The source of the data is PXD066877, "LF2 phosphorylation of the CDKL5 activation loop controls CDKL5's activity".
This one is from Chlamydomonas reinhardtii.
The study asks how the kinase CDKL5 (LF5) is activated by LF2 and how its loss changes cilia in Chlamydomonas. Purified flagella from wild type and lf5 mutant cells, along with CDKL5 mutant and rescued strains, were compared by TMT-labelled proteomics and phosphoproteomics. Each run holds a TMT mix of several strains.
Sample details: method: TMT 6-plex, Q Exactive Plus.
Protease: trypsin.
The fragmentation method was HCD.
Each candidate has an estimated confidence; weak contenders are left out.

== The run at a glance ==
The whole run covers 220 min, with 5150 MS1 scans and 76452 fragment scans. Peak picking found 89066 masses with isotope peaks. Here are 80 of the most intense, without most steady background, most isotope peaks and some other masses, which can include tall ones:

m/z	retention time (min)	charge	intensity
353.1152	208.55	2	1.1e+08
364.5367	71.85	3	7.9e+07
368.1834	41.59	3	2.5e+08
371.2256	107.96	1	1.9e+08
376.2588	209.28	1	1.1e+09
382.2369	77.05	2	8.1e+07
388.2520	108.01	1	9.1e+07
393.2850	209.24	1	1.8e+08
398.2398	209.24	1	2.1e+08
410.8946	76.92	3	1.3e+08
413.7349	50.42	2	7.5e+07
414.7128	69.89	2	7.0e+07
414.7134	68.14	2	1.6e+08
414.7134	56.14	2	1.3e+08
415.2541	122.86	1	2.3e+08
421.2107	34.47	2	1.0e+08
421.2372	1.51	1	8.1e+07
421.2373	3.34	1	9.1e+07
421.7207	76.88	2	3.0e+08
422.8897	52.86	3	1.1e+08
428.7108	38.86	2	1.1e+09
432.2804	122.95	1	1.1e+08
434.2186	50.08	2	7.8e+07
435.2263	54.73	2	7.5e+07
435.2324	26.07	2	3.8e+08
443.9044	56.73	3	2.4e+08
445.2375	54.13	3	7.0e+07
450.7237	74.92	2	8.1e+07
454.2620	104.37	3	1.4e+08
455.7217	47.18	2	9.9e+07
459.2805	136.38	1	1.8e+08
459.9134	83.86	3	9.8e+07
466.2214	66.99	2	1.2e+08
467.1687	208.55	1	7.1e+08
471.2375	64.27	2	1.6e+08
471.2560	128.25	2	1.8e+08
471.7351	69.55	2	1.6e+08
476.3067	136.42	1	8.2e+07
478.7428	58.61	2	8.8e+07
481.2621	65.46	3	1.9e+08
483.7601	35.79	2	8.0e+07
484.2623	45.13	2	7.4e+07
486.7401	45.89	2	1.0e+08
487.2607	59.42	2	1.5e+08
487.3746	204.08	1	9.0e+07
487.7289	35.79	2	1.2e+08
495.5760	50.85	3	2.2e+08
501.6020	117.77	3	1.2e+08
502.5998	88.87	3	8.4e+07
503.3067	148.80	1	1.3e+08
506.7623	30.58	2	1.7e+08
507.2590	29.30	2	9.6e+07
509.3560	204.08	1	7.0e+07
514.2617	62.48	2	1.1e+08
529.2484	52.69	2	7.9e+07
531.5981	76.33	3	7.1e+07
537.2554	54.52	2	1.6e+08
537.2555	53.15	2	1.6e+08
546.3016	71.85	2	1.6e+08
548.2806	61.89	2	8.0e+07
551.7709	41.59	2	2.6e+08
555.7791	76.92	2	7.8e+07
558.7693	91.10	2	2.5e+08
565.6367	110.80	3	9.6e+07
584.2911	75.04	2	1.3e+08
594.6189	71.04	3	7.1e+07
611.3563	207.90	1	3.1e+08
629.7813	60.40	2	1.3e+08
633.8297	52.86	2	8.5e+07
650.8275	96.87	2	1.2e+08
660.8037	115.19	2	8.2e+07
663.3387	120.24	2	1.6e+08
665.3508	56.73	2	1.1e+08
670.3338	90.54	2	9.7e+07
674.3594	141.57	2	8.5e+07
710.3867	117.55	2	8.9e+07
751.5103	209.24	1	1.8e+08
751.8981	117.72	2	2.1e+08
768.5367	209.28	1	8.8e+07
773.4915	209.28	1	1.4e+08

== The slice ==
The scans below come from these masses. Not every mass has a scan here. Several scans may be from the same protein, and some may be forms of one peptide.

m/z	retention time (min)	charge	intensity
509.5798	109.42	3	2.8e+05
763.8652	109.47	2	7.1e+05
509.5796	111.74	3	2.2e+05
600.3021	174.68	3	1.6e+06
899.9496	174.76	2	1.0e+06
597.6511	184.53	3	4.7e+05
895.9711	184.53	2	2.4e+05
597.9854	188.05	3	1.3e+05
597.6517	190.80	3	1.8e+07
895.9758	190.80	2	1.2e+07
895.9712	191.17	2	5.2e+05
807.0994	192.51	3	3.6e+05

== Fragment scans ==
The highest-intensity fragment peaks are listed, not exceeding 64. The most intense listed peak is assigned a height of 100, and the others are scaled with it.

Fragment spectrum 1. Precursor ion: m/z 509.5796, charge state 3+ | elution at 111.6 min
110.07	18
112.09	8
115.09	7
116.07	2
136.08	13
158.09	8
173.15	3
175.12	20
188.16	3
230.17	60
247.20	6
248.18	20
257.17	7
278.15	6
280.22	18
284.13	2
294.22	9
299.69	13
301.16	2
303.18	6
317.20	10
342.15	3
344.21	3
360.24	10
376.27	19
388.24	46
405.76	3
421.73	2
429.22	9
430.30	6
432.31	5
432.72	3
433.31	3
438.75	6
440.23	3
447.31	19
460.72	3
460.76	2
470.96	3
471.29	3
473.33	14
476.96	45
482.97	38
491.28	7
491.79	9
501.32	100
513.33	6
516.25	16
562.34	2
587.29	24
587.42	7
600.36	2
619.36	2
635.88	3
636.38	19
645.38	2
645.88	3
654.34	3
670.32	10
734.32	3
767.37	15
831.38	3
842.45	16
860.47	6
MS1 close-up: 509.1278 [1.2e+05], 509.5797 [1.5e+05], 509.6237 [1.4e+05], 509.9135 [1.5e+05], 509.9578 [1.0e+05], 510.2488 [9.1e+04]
Assignments: 112.09 is imm(R-NH3), 158.09 is y(1)-NH3, 175.12 is y(1), 230.17 is intact tag, 301.16 is y(3)-H3PO4, 317.20 is b(1), 342.15 is internal-PPM[Oxidation], 360.24 is a(2), 388.24 is b(2), 429.22 is y(5)-H3PO4, 473.33 is a(3), 501.32 is b(3), 516.25 is y(6)-H3PO4, 587.29 is y(7)-H3PO4, 734.32 is y(8)-H3PO4, 831.38 is y(9)-H3PO4, 842.45 is b(6)
Call: [TMT6plex]-SALPPM[Oxidation]ASGAGS[Phospho]R (0.95)

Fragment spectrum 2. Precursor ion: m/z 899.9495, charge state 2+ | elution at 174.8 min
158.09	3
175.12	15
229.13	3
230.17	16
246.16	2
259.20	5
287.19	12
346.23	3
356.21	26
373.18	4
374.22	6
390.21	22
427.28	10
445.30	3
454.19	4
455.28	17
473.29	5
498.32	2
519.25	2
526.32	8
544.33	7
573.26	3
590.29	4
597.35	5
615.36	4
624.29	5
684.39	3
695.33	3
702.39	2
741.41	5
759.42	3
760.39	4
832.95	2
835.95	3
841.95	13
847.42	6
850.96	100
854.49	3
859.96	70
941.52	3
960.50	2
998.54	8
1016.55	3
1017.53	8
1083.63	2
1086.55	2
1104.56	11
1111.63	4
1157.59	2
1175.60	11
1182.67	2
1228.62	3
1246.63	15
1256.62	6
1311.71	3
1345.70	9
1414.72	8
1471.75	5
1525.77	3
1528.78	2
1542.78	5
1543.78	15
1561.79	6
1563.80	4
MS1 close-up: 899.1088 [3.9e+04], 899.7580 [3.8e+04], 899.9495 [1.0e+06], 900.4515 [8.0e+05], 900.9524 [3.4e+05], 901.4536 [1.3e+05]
Assignments: 158.09 is y(1)-NH3, 175.12 is y(1), 229.13 is y(2)-NH3, 230.17 is intact tag, 246.16 is y(2), 259.20 is a(1), 287.19 is b(1), 356.21 is b(2)-H3PO4, 373.18 is y(4)-NH3, 390.21 is y(4), 454.19 is b(2), 455.28 is b(3)-H3PO4, 519.25 is y(5), 526.32 is b(4)-H3PO4, 573.26 is y(6)-NH3, 590.29 is y(6), 597.35 is b(5)-H3PO4, 624.29 is b(4), 684.39 is b(6)-H3PO4, 695.33 is b(5), 741.41 is b(7)-H3PO4, 760.39 is y(8), 847.42 is y(9), 850.96 is p-H3PO4^2, 854.49 is b(8)-H3PO4, 941.52 is b(9)-H3PO4, 960.50 is y(10), 998.54 is b(10)-H3PO4, 1017.53 is y(11), 1086.55 is y(12)-H2O, 1104.56 is y(12), 1111.63 is b(11)-H3PO4, 1157.59 is y(13)-H2O, 1175.60 is y(13), 1182.67 is b(12)-H3PO4, 1228.62 is y(14)-H2O, 1246.63 is y(14), 1311.71 is b(13)-H3PO4, 1345.70 is y(15), 1414.72 is y(16)-H3PO4
Call: [TMT6plex]-GS[Phospho]VAASGLSGIAEGSAR (0.99)

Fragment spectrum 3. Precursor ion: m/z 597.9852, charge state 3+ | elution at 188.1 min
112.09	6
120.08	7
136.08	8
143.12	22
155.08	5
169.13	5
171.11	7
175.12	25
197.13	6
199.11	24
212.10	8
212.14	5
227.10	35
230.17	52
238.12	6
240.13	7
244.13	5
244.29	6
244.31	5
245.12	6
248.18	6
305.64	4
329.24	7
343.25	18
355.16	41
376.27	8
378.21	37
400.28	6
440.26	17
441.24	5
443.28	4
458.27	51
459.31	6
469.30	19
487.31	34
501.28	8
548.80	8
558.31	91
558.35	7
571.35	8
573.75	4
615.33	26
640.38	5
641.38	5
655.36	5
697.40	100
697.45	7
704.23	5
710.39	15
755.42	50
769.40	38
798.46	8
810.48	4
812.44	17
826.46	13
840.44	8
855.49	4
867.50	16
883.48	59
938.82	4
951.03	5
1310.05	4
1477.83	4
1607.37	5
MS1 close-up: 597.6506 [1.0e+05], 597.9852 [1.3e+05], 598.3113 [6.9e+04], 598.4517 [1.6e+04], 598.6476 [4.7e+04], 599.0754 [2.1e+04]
Assignments: 112.09 is imm(R-NH3), 143.12 is internal-GI-CO, 155.08 is internal-PG, 169.13 is internal-PV-CO, 171.11 is internal-GI, 175.12 is y(1), 197.13 is internal-PV, 212.10 is internal-PGG, 230.17 is intact tag, 245.12 is y(2)-NH3, 343.25 is b(1), 400.28 is b(2), 440.26 is y(4)-H2O, 441.24 is y(4)-NH3, 458.27 is y(4), 459.31 is a(3), 469.30 is b(3)-H2O, 487.31 is b(3), 571.35 is y(5), 640.38 is y(6)-H3PO4, 641.38 is b(5), 697.40 is y(7)-H3PO4, 755.42 is b(7), 798.46 is a(8), 810.48 is y(8)-H3PO4, 826.46 is b(8), 855.49 is a(9), 867.50 is y(9)-H3PO4, 883.48 is b(9)
Call: [TMT6plex]-LGSPGGGAGIGS[Phospho]IPVSR selected as M+1 (0.99)

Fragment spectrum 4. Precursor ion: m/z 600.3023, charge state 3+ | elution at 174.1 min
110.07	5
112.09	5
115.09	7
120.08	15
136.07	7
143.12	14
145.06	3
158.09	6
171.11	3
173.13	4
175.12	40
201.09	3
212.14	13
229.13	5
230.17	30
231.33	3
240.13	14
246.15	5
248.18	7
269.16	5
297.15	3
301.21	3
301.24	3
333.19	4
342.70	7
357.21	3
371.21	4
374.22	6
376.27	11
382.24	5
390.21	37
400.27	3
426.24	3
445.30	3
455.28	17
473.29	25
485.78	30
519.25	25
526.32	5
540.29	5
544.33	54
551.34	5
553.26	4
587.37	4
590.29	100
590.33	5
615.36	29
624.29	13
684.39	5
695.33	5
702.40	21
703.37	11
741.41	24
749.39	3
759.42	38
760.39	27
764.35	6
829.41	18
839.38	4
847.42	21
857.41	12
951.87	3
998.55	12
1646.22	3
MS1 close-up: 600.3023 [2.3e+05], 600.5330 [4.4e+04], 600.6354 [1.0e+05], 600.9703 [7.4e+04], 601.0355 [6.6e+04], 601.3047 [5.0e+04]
Same neutral mass as scan 2, in a different charge state. A modification may sit on another residue here, which would move the fragments between the two sites. The peaks in common include scan 2's y(1), y(2), y(4), y(5), y(6), y(8) and y(9).
Assignments: 112.09 is imm(R-NH3), 143.12 is internal-VA-CO, 145.06 is internal-SG, 158.09 is y(1)-NH3, 171.11 is internal-VA, 175.12 is y(1), 201.09 is internal-AE, 229.13 is y(2)-NH3, 230.17 is intact tag, 246.15 is y(2), 333.19 is y(3), 374.22 is b(2), 390.21 is y(4), 445.30 is a(3), 455.28 is b(3)-H2O, 473.29 is b(3), 519.25 is y(5), 526.32 is b(4)-H2O, 544.33 is b(4), 587.37 is a(5), 590.29 is y(6), 615.36 is b(5), 684.39 is b(6)-H3PO4, 703.37 is y(7), 741.41 is b(7)-H3PO4, 760.39 is y(8), 764.35 is b(6)-H2O, 829.41 is y(9)-H2O, 839.38 is b(7), 847.42 is y(9), 998.55 is b(10)-H3PO4
Call: [TMT6plex]-GSVAAS[Phospho]GLSGIAEGSAR (0.90) or [TMT6plex]-GSVAASGLS[Phospho]GIAEGSAR (0.05)
The doubt is over which residue is modified.

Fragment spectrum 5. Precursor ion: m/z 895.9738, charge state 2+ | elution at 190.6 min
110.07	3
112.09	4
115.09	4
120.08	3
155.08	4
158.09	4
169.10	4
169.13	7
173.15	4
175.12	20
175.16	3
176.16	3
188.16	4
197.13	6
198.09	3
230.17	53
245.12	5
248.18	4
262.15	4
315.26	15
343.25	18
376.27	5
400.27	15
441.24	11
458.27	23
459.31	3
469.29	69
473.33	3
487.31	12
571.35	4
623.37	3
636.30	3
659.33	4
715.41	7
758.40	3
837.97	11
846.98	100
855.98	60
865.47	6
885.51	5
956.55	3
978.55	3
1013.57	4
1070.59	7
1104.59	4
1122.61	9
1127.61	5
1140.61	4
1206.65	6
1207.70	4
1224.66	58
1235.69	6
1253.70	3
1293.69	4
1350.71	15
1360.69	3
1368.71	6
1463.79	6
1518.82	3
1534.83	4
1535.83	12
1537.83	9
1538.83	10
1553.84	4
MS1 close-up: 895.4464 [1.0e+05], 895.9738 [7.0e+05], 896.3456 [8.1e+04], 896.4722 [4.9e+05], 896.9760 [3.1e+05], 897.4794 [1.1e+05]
Assignments: 112.09 is imm(R-NH3), 155.08 is internal-PG, 158.09 is y(1)-NH3, 169.13 is internal-PV-CO, 175.12 is y(1), 197.13 is internal-PV, 230.17 is intact tag, 245.12 is y(2)-NH3, 262.15 is y(2), 315.26 is a(1), 343.25 is b(1), 400.27 is b(2), 441.24 is y(4)-NH3, 458.27 is y(4), 469.29 is b(3)-H3PO4, 571.35 is y(5), 623.37 is b(5)-H3PO4, 715.41 is y(7), 846.98 is p-H3PO4^2, 865.47 is b(9)-H3PO4, 885.51 is y(9), 956.55 is y(10), 978.55 is b(10)-H3PO4, 1013.57 is y(11), 1070.59 is y(12), 1122.61 is b(12)-H3PO4, 1127.61 is y(13), 1206.65 is y(14)-H2O, 1224.66 is y(14), 1235.69 is b(13)-H3PO4, 1293.69 is y(15)-H3PO4, 1350.71 is y(16)-H3PO4
Call: [TMT6plex]-LGS[Phospho]PGGGAGIGSIPVSR (0.99)

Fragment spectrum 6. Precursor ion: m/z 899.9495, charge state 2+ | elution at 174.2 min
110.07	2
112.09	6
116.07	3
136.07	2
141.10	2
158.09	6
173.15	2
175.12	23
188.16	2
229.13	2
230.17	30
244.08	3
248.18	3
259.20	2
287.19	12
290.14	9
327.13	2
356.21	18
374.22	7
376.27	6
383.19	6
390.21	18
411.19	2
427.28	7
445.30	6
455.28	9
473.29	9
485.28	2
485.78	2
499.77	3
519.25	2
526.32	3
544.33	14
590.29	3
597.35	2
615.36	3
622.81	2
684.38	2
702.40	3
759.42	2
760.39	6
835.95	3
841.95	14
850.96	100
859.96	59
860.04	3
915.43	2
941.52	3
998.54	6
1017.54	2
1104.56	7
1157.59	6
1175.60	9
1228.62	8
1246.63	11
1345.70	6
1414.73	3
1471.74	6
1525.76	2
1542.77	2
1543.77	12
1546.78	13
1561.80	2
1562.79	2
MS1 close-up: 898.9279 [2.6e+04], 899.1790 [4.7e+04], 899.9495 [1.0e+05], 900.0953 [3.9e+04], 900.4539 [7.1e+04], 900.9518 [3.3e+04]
The same precursor as scan 2. A modification may sit on another residue here, which would move the fragments between the two sites. Shared peaks include that scan's b(1), y(1), y(4), y(5), y(6) and y(8).
Assignments: 112.09 is imm(R-NH3), 158.09 is y(1)-NH3, 175.12 is y(1), 229.13 is y(2)-NH3, 230.17 is intact tag, 259.20 is a(1), 287.19 is b(1), 356.21 is b(2)-H2O, 374.22 is b(2), 390.21 is y(4), 445.30 is a(3), 455.28 is b(3)-H2O, 473.29 is b(3), 519.25 is y(5), 526.32 is b(4)-H2O, 544.33 is b(4), 590.29 is y(6), 597.35 is b(5)-H2O, 615.36 is b(5), 684.38 is b(6)-H2O, 702.40 is b(6), 759.42 is b(7), 760.39 is y(8), 850.96 is p-H3PO4^2, 941.52 is b(9)-H3PO4, 998.54 is b(10)-H3PO4, 1157.59 is y(13)-H3PO4, 1228.62 is y(14)-H3PO4, 1414.73 is y(16)-H3PO4
Call: [TMT6plex]-GSVAASGLS[Phospho]GIAEGSAR (0.75) or [TMT6plex]-GS[Phospho]VAASGLSGIAEGSAR (0.20)
The doubt is over which residue is modified.

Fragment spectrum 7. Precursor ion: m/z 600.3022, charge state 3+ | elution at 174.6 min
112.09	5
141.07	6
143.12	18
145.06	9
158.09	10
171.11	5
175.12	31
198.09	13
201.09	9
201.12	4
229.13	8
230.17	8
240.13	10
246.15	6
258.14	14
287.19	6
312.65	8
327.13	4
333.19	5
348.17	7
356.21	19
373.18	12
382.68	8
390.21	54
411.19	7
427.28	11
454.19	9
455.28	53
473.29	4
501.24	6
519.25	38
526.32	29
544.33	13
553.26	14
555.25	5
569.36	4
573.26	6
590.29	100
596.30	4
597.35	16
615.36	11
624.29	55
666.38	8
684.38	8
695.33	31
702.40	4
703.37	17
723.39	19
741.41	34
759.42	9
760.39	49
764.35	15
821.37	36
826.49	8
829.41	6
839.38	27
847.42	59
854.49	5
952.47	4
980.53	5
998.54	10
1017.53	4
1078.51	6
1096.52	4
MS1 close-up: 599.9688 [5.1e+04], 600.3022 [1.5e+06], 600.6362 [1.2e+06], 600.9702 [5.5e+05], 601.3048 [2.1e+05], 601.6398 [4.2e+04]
The same precursor as scan 4. A modification may sit on another residue here, which would move the fragments between the two sites. The peaks in common include scan 4's y(2), y(3), y(4), y(5), y(6), y(7), y(8) and y(9).
Assignments: 112.09 is imm(R-NH3), 143.12 is internal-VA-CO, 145.06 is internal-SG, 158.09 is y(1)-NH3, 171.11 is internal-VA, 175.12 is y(1), 201.09 is internal-AE, 201.12 is internal-LS, 229.13 is y(2)-NH3, 230.17 is intact tag, 240.13 is internal-SGL-H2O, 246.15 is y(2), 258.14 is internal-SGL, 287.19 is b(1), 333.19 is y(3), 356.21 is b(2)-H3PO4, 373.18 is y(4)-NH3, 390.21 is y(4), 454.19 is b(2), 455.28 is b(3)-H3PO4, 501.24 is y(5)-H2O, 519.25 is y(5), 526.32 is b(4)-H3PO4, 553.26 is b(3), 573.26 is y(6)-NH3, 590.29 is y(6), 596.30 is a(4), 597.35 is b(5)-H3PO4, 624.29 is b(4), 684.38 is b(6)-H3PO4, 695.33 is b(5), 703.37 is y(7), 741.41 is b(7)-H3PO4, 760.39 is y(8), 764.35 is b(6)-H2O, 821.37 is b(7)-H2O, 829.41 is y(9)-H2O, 839.38 is b(7), 847.42 is y(9), 854.49 is b(8)-H3PO4, 952.47 is b(8), 998.54 is b(10)-H3PO4, 1017.53 is y(11), 1078.51 is b(10)-H2O, 1096.52 is b(10)
Call: [TMT6plex]-GS[Phospho]VAASGLSGIAEGSAR (0.99)

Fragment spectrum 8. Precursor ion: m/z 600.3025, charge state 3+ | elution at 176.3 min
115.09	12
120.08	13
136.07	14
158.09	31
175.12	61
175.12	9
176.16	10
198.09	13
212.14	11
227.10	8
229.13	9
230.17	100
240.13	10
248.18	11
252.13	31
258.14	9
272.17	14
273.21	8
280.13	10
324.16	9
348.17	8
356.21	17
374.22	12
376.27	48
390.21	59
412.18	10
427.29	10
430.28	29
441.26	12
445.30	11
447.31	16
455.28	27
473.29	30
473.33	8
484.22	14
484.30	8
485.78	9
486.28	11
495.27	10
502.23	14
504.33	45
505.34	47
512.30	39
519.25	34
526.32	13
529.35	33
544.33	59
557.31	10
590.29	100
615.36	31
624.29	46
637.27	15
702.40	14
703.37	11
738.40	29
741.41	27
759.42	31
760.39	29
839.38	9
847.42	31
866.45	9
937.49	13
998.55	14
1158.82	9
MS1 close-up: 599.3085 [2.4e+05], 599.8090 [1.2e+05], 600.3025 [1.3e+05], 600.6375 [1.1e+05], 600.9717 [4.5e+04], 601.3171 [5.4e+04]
The same precursor as scan 4, but 2 min later. A modification may sit on another residue here, which would move the fragments between the two sites. The peaks in common include scan 4's b(4), b(5), y(1), y(4), y(5), y(6), y(7) and y(8).
Assignments: 158.09 is y(1)-NH3, 175.12 is y(1), 229.13 is y(2)-NH3, 230.17 is intact tag, 240.13 is internal-SVA-H2O, 258.14 is internal-SVA, 356.21 is b(2)-H2O, 374.22 is b(2), 390.21 is y(4), 445.30 is a(3), 455.28 is b(3)-H2O, 473.29 is b(3), 519.25 is y(5), 526.32 is b(4)-H2O, 544.33 is b(4), 590.29 is y(6), 615.36 is b(5), 702.40 is b(6), 703.37 is y(7), 741.41 is b(7)-H2O, 759.42 is b(7), 760.39 is y(8), 998.55 is b(10)-H3PO4
Call: [TMT6plex]-GSVAASGLS[Phospho]GIAEGSAR (0.75) or [TMT6plex]-GSVAAS[Phospho]GLSGIAEGSAR (0.25)
The doubt is over which residue is modified.

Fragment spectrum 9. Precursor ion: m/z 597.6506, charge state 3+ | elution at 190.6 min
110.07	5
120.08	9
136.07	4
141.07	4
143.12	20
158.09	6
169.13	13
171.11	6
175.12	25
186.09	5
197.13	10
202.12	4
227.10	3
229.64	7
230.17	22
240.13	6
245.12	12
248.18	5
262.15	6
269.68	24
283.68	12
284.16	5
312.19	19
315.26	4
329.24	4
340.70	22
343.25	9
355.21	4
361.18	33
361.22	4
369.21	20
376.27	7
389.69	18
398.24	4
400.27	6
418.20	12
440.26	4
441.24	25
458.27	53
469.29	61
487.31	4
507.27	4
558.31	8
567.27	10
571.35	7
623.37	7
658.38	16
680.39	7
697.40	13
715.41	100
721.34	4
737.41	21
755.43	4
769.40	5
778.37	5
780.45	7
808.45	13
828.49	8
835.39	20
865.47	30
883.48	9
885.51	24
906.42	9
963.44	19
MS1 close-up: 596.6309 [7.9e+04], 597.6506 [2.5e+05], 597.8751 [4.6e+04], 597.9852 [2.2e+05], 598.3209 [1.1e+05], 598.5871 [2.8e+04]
Same neutral mass as scan 5, in a different charge state and at about the same time. Shared peaks include scan 5's b(1), b(2), y(1), y(2), y(4), y(5), y(7) and y(9).
Assignments: 143.12 is internal-GI-CO, 158.09 is y(1)-NH3, 169.13 is internal-PV-CO, 171.11 is internal-GI, 175.12 is y(1), 186.09 is internal-GGA, 197.13 is internal-PV, 229.64 is y(4)^2, 230.17 is intact tag, 245.12 is y(2)-NH3, 262.15 is y(2), 284.16 is internal-PVS, 315.26 is a(1), 343.25 is b(1), 361.22 is y(3), 400.27 is b(2), 440.26 is y(4)-H2O, 441.24 is y(4)-NH3, 458.27 is y(4), 469.29 is b(3)-H3PO4, 567.27 is b(3), 571.35 is y(5), 623.37 is b(5)-H3PO4, 658.38 is y(6), 680.39 is b(6)-H3PO4, 697.40 is y(7)-H2O, 715.41 is y(7), 721.34 is b(5), 737.41 is b(7)-H3PO4, 778.37 is b(6), 808.45 is b(8)-H3PO4, 828.49 is y(8), 835.39 is b(7), 865.47 is b(9)-H3PO4, 885.51 is y(9), 906.42 is b(8), 963.44 is b(9)
Call: [TMT6plex]-LGS[Phospho]PGGGAGIGSIPVSR (0.99)

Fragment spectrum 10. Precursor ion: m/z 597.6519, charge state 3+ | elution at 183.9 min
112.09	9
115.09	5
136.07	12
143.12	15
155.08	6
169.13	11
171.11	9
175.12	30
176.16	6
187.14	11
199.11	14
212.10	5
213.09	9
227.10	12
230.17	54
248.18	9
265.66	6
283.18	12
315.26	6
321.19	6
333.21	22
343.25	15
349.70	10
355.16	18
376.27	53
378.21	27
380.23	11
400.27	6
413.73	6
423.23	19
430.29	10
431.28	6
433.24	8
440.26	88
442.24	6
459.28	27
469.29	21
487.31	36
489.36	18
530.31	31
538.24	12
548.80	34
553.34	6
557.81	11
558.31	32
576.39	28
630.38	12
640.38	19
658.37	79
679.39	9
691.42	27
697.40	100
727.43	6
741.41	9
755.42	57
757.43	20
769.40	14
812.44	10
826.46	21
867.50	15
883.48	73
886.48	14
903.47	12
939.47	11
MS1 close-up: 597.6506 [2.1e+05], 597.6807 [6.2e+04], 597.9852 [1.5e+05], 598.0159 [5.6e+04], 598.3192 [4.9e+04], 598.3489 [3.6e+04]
The same neutral mass as scan 5, at another charge, but 7 min earlier. A modification may sit on another residue here, which would move the fragments between the two sites. Shared peaks include that scan's b(1), b(2) and y(1).
Assignments: 112.09 is imm(R-NH3), 175.12 is y(1), 212.10 is internal-PGG, 230.17 is intact tag, 315.26 is a(1), 343.25 is b(1), 400.27 is b(2), 440.26 is y(4)-H3PO4, 469.29 is b(3)-H2O, 487.31 is b(3), 538.24 is y(4), 553.34 is y(5)-H3PO4, 640.38 is y(6)-H3PO4, 697.40 is y(7)-H3PO4, 727.43 is a(7), 755.42 is b(7), 826.46 is b(8), 867.50 is y(9)-H3PO4, 883.48 is b(9)
Call: [TMT6plex]-LGSPGGGAGIGSIPVS[Phospho]R (0.99)

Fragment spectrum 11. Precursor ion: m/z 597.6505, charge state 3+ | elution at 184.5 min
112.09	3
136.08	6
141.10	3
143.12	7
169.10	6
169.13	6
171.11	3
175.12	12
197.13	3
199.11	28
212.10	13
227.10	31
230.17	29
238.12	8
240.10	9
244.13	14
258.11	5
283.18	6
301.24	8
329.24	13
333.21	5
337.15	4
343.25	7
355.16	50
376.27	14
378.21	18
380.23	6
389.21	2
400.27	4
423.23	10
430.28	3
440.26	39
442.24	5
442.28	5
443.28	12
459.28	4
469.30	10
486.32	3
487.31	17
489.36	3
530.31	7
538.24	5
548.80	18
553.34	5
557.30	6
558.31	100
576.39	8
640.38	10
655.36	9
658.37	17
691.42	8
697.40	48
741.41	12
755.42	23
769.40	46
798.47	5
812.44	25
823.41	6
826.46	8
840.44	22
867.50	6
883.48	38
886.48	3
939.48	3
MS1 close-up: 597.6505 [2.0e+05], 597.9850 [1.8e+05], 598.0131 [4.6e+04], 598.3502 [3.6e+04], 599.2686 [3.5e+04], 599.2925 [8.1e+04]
The same precursor as scan 9, but 6 min earlier. A modification may sit on another residue here, which would move the fragments between the two sites. Recurring here: scan 9's b(1), b(2) and y(1).
Assignments: 112.09 is imm(R-NH3), 175.12 is y(1), 212.10 is internal-PGG, 230.17 is intact tag, 343.25 is b(1), 400.27 is b(2), 440.26 is y(4)-H3PO4, 469.30 is b(3)-H2O, 487.31 is b(3), 538.24 is y(4), 553.34 is y(5)-H3PO4, 640.38 is y(6)-H3PO4, 697.40 is y(7)-H3PO4, 755.42 is b(7), 798.47 is a(8), 826.46 is b(8), 867.50 is y(9)-H3PO4, 883.48 is b(9)
Call: [TMT6plex]-LGSPGGGAGIGSIPVS[Phospho]R (0.99)

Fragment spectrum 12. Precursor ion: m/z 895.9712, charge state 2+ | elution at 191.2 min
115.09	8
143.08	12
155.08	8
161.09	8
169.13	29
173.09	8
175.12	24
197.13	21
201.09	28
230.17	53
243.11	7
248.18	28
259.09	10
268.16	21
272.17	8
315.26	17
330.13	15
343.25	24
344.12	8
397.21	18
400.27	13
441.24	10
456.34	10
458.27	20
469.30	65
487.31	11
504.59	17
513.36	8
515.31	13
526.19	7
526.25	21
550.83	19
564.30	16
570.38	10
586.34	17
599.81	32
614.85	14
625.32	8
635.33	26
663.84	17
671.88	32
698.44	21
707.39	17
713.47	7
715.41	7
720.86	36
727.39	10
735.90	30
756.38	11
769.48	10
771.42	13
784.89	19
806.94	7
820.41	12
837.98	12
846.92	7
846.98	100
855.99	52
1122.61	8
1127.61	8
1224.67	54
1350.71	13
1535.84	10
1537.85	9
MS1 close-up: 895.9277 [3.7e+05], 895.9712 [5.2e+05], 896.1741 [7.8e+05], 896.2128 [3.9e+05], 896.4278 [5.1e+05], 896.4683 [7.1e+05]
The same neutral mass as scan 11, in a different charge state, but 7 min later. A modification may sit on another residue here, which would move the fragments between the two sites. Recurring here: that scan's b(1), b(2) and y(1).
Assignments: 175.12 is y(1), 230.17 is intact tag, 243.11 is internal-GGGA, 315.26 is a(1), 343.25 is b(1), 400.27 is b(2), 441.24 is y(4)-NH3, 458.27 is y(4), 469.30 is b(3)-H3PO4, 715.41 is y(7), 846.98 is p-H3PO4^2, 1122.61 is b(12)-H3PO4, 1127.61 is y(13), 1224.67 is y(14), 1350.71 is y(16)-H3PO4
Call: [TMT6plex]-LGS[Phospho]PGGGAGIGSIPVSR (0.99)

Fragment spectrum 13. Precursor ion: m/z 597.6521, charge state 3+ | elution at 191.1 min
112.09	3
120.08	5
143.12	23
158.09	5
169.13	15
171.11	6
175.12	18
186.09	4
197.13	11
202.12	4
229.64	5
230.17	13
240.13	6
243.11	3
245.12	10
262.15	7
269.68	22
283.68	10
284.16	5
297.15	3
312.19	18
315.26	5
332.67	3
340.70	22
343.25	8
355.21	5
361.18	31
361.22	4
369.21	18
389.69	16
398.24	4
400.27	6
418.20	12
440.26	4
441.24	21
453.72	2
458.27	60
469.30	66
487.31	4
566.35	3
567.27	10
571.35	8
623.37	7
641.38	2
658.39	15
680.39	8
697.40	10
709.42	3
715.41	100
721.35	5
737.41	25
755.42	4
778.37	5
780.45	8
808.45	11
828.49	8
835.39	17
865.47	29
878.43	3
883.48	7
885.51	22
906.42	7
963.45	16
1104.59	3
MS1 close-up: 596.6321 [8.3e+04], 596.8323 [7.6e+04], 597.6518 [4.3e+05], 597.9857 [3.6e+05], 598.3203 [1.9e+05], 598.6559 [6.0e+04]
The same precursor as scan 10, but 7 min later. A modification may sit on another residue here, which would move the fragments between the two sites. Shared peaks include that scan's b(1), b(2) and y(1).
Assignments: 112.09 is imm(R-NH3), 143.12 is internal-GI-CO, 158.09 is y(1)-NH3, 169.13 is internal-PV-CO, 171.11 is internal-GI, 175.12 is y(1), 186.09 is internal-GGA, 197.13 is internal-PV, 229.64 is y(4)^2, 230.17 is intact tag, 243.11 is internal-GGGA, 245.12 is y(2)-NH3, 262.15 is y(2), 284.16 is internal-PVS, 315.26 is a(1), 343.25 is b(1), 361.22 is y(3), 400.27 is b(2), 440.26 is y(4)-H2O, 441.24 is y(4)-NH3, 458.27 is y(4), 469.30 is b(3)-H3PO4, 566.35 is b(4)-H3PO4, 567.27 is b(3), 571.35 is y(5), 623.37 is b(5)-H3PO4, 658.39 is y(6), 680.39 is b(6)-H3PO4, 697.40 is y(7)-H2O, 715.41 is y(7), 721.35 is b(5), 737.41 is b(7)-H3PO4, 778.37 is b(6), 808.45 is b(8)-H3PO4, 828.49 is y(8), 835.39 is b(7), 865.47 is b(9)-H3PO4, 878.43 is a(8), 885.51 is y(9), 906.42 is b(8), 963.45 is b(9)
Call: [TMT6plex]-LGS[Phospho]PGGGAGIGSIPVSR (0.99)

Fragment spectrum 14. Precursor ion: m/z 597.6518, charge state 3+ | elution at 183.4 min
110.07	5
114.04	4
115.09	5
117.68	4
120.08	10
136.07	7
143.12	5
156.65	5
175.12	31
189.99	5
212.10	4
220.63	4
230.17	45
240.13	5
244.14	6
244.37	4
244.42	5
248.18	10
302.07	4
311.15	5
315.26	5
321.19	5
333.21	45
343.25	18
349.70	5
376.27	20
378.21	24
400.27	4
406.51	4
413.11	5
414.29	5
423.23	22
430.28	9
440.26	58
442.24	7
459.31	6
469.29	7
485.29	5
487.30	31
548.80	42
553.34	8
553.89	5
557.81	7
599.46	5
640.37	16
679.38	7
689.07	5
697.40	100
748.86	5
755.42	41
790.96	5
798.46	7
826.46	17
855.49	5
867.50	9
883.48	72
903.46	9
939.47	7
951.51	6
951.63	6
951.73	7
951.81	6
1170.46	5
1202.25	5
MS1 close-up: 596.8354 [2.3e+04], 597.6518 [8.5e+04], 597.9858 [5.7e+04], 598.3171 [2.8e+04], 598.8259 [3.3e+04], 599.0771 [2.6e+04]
The same precursor as scan 10. Recurring here: that scan's b(1), b(2), b(3), b(7), b(8), b(9) and y(1).
Assignments: 175.12 is y(1), 212.10 is internal-PGG, 220.63 is y(4)-H3PO4^2, 230.17 is intact tag, 244.14 is y(2)-H3PO4, 315.26 is a(1), 343.25 is b(1), 400.27 is b(2), 440.26 is y(4)-H3PO4, 459.31 is a(3), 469.29 is b(3)-H2O, 487.30 is b(3), 553.34 is y(5)-H3PO4, 640.37 is y(6)-H3PO4, 697.40 is y(7)-H3PO4, 755.42 is b(7), 798.46 is a(8), 826.46 is b(8), 855.49 is a(9), 867.50 is y(9)-H3PO4, 883.48 is b(9)
Call: [TMT6plex]-LGSPGGGAGIGSIPVS[Phospho]R (0.99)

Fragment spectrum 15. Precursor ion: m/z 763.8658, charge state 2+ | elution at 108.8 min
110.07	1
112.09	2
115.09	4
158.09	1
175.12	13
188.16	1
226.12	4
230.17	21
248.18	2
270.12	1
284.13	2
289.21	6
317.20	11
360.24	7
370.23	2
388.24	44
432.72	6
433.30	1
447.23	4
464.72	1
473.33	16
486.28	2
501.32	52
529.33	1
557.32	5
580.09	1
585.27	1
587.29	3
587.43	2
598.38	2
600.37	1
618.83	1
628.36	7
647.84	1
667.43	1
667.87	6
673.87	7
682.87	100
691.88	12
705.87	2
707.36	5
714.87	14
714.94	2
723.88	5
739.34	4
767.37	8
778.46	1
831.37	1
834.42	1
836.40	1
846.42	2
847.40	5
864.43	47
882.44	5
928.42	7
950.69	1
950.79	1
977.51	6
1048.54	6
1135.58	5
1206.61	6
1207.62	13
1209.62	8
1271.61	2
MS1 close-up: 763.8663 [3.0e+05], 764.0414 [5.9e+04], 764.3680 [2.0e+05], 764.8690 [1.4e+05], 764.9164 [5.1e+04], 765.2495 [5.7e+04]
Same neutral mass as scan 1, at another charge, but 3 min earlier. A modification may sit on another residue here, which would move the fragments between the two sites. Recurring here: that scan's b(1), b(2), b(3) and y(1).
Assignments: 112.09 is imm(R-NH3), 158.09 is y(1)-NH3, 175.12 is y(1), 230.17 is intact tag, 289.21 is a(1), 317.20 is b(1), 360.24 is a(2), 370.23 is b(2)-H2O, 388.24 is b(2), 447.23 is y(5), 464.72 is y(10)-H3PO4^2, 473.33 is a(3), 501.32 is b(3), 587.29 is y(7)-H3PO4, 598.38 is b(4), 714.87 is p-H3PO4^2, 778.46 is b(6)-CH4SO, 831.37 is y(9)-H3PO4, 928.42 is y(10)-H3PO4
Call: [TMT6plex]-SALPPM[Oxidation]AS[Phospho]GAGSR (0.90) or [TMT6plex]-SALPPM[Oxidation]ASGAGS[Phospho]R (0.05)
The doubt is over which residue is modified.

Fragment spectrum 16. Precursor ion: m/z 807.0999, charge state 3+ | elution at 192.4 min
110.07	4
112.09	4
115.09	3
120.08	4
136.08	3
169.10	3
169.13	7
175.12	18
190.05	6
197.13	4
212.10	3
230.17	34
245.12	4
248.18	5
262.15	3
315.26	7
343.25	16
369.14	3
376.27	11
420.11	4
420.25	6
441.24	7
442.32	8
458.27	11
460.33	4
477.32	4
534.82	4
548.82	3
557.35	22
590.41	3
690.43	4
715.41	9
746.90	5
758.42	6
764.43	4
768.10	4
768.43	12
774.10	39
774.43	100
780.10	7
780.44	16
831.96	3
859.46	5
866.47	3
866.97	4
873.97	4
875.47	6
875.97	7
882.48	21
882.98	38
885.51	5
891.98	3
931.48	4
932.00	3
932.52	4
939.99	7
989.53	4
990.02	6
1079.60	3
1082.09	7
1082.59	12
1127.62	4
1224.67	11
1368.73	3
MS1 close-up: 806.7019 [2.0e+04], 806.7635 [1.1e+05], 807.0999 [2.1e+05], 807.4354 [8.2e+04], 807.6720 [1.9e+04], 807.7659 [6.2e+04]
Assignments: 112.09 is imm(R-NH3), 175.12 is y(1), 212.10 is internal-PGG, 230.17 is intact tag, 245.12 is y(2)-NH3, 262.15 is y(2), 315.26 is a(1), 343.25 is b(1), 420.25 is b(6)-H3PO4^2, 441.24 is y(4)-NH3, 442.32 is b(2), 458.27 is y(4), 548.82 is b(9)-H3PO4^2, 557.35 is b(3), 715.41 is y(7), 746.90 is b(15)-H3PO4^2, 774.10 is p-H3PO4^3, 774.43 is p-H3PO4^3 isotope, 831.96 is b(17)-H3PO4^2, 875.47 is b(18)-H3PO4^2, 875.97 is b(18)-H3PO4^2 isotope, 882.48 is y(20)-H3PO4^2, 882.98 is y(20)-H3PO4^2 isotope, 885.51 is y(9), 939.99 is y(21)-H3PO4^2, 989.53 is y(22)-H3PO4^2, 990.02 is y(22)-H3PO4^2 isotope, 1127.62 is y(13), 1224.67 is y(14), 1368.73 is y(16)
Call: [TMT6plex]-LVN[Deamidated]GS[Phospho]RLGSPGGGAGIGSIPVSR selected as M+1 (0.90)

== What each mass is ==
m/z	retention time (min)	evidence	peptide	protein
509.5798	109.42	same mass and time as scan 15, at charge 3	[TMT6plex]-SALPPM[Oxidation]AS[Phospho]GAGSR (site uncertain)	Cilia- and flagella-associated protein 69 ARM repeats domain-containing protein (A0A2K3DWV9)
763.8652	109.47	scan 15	[TMT6plex]-SALPPM[Oxidation]AS[Phospho]GAGSR (site uncertain)	Cilia- and flagella-associated protein 69 ARM repeats domain-containing protein (A0A2K3DWV9)
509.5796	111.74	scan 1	[TMT6plex]-SALPPM[Oxidation]ASGAGS[Phospho]R	Cilia- and flagella-associated protein 69 ARM repeats domain-containing protein (A0A2K3DWV9)
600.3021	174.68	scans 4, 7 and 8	[TMT6plex]-GS[Phospho]VAASGLSGIAEGSAR	Cilia- and flagella-associated protein 69 ARM repeats domain-containing protein (A0A2K3DWV9)
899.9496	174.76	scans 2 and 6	[TMT6plex]-GS[Phospho]VAASGLSGIAEGSAR	Cilia- and flagella-associated protein 69 ARM repeats domain-containing protein (A0A2K3DWV9)
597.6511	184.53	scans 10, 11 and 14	[TMT6plex]-LGSPGGGAGIGSIPVS[Phospho]R	Cilia- and flagella-associated protein 69 ARM repeats domain-containing protein (A0A2K3DWV9)
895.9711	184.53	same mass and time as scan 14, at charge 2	[TMT6plex]-LGSPGGGAGIGSIPVS[Phospho]R	Cilia- and flagella-associated protein 69 ARM repeats domain-containing protein (A0A2K3DWV9)
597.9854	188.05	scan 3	[TMT6plex]-LGSPGGGAGIGS[Phospho]IPVSR selected as M+1	Cilia- and flagella-associated protein 69 ARM repeats domain-containing protein (A0A2K3DWV9)
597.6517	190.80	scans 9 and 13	[TMT6plex]-LGS[Phospho]PGGGAGIGSIPVSR	Cilia- and flagella-associated protein 69 ARM repeats domain-containing protein (A0A2K3DWV9)
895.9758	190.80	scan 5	[TMT6plex]-LGS[Phospho]PGGGAGIGSIPVSR	Cilia- and flagella-associated protein 69 ARM repeats domain-containing protein (A0A2K3DWV9)
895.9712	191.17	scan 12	[TMT6plex]-LGS[Phospho]PGGGAGIGSIPVSR	Cilia- and flagella-associated protein 69 ARM repeats domain-containing protein (A0A2K3DWV9)
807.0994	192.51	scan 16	[TMT6plex]-LVN[Deamidated]GS[Phospho]RLGSPGGGAGIGSIPVSR selected as M+1	Cilia- and flagella-associated protein 69 ARM repeats domain-containing protein (A0A2K3DWV9)

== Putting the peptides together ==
- Scans 1, 2, 3, 4, 5, 6, 7, 8, 9, 10, 11, 12, 13, 14, 15 and 16: 4 peptides of Cilia- and flagella-associated protein 69 ARM repeats domain-containing protein (CHLRE_03g168200v5, A0A2K3DWV9). These scans cover residues 342-394 of its 1102 residues.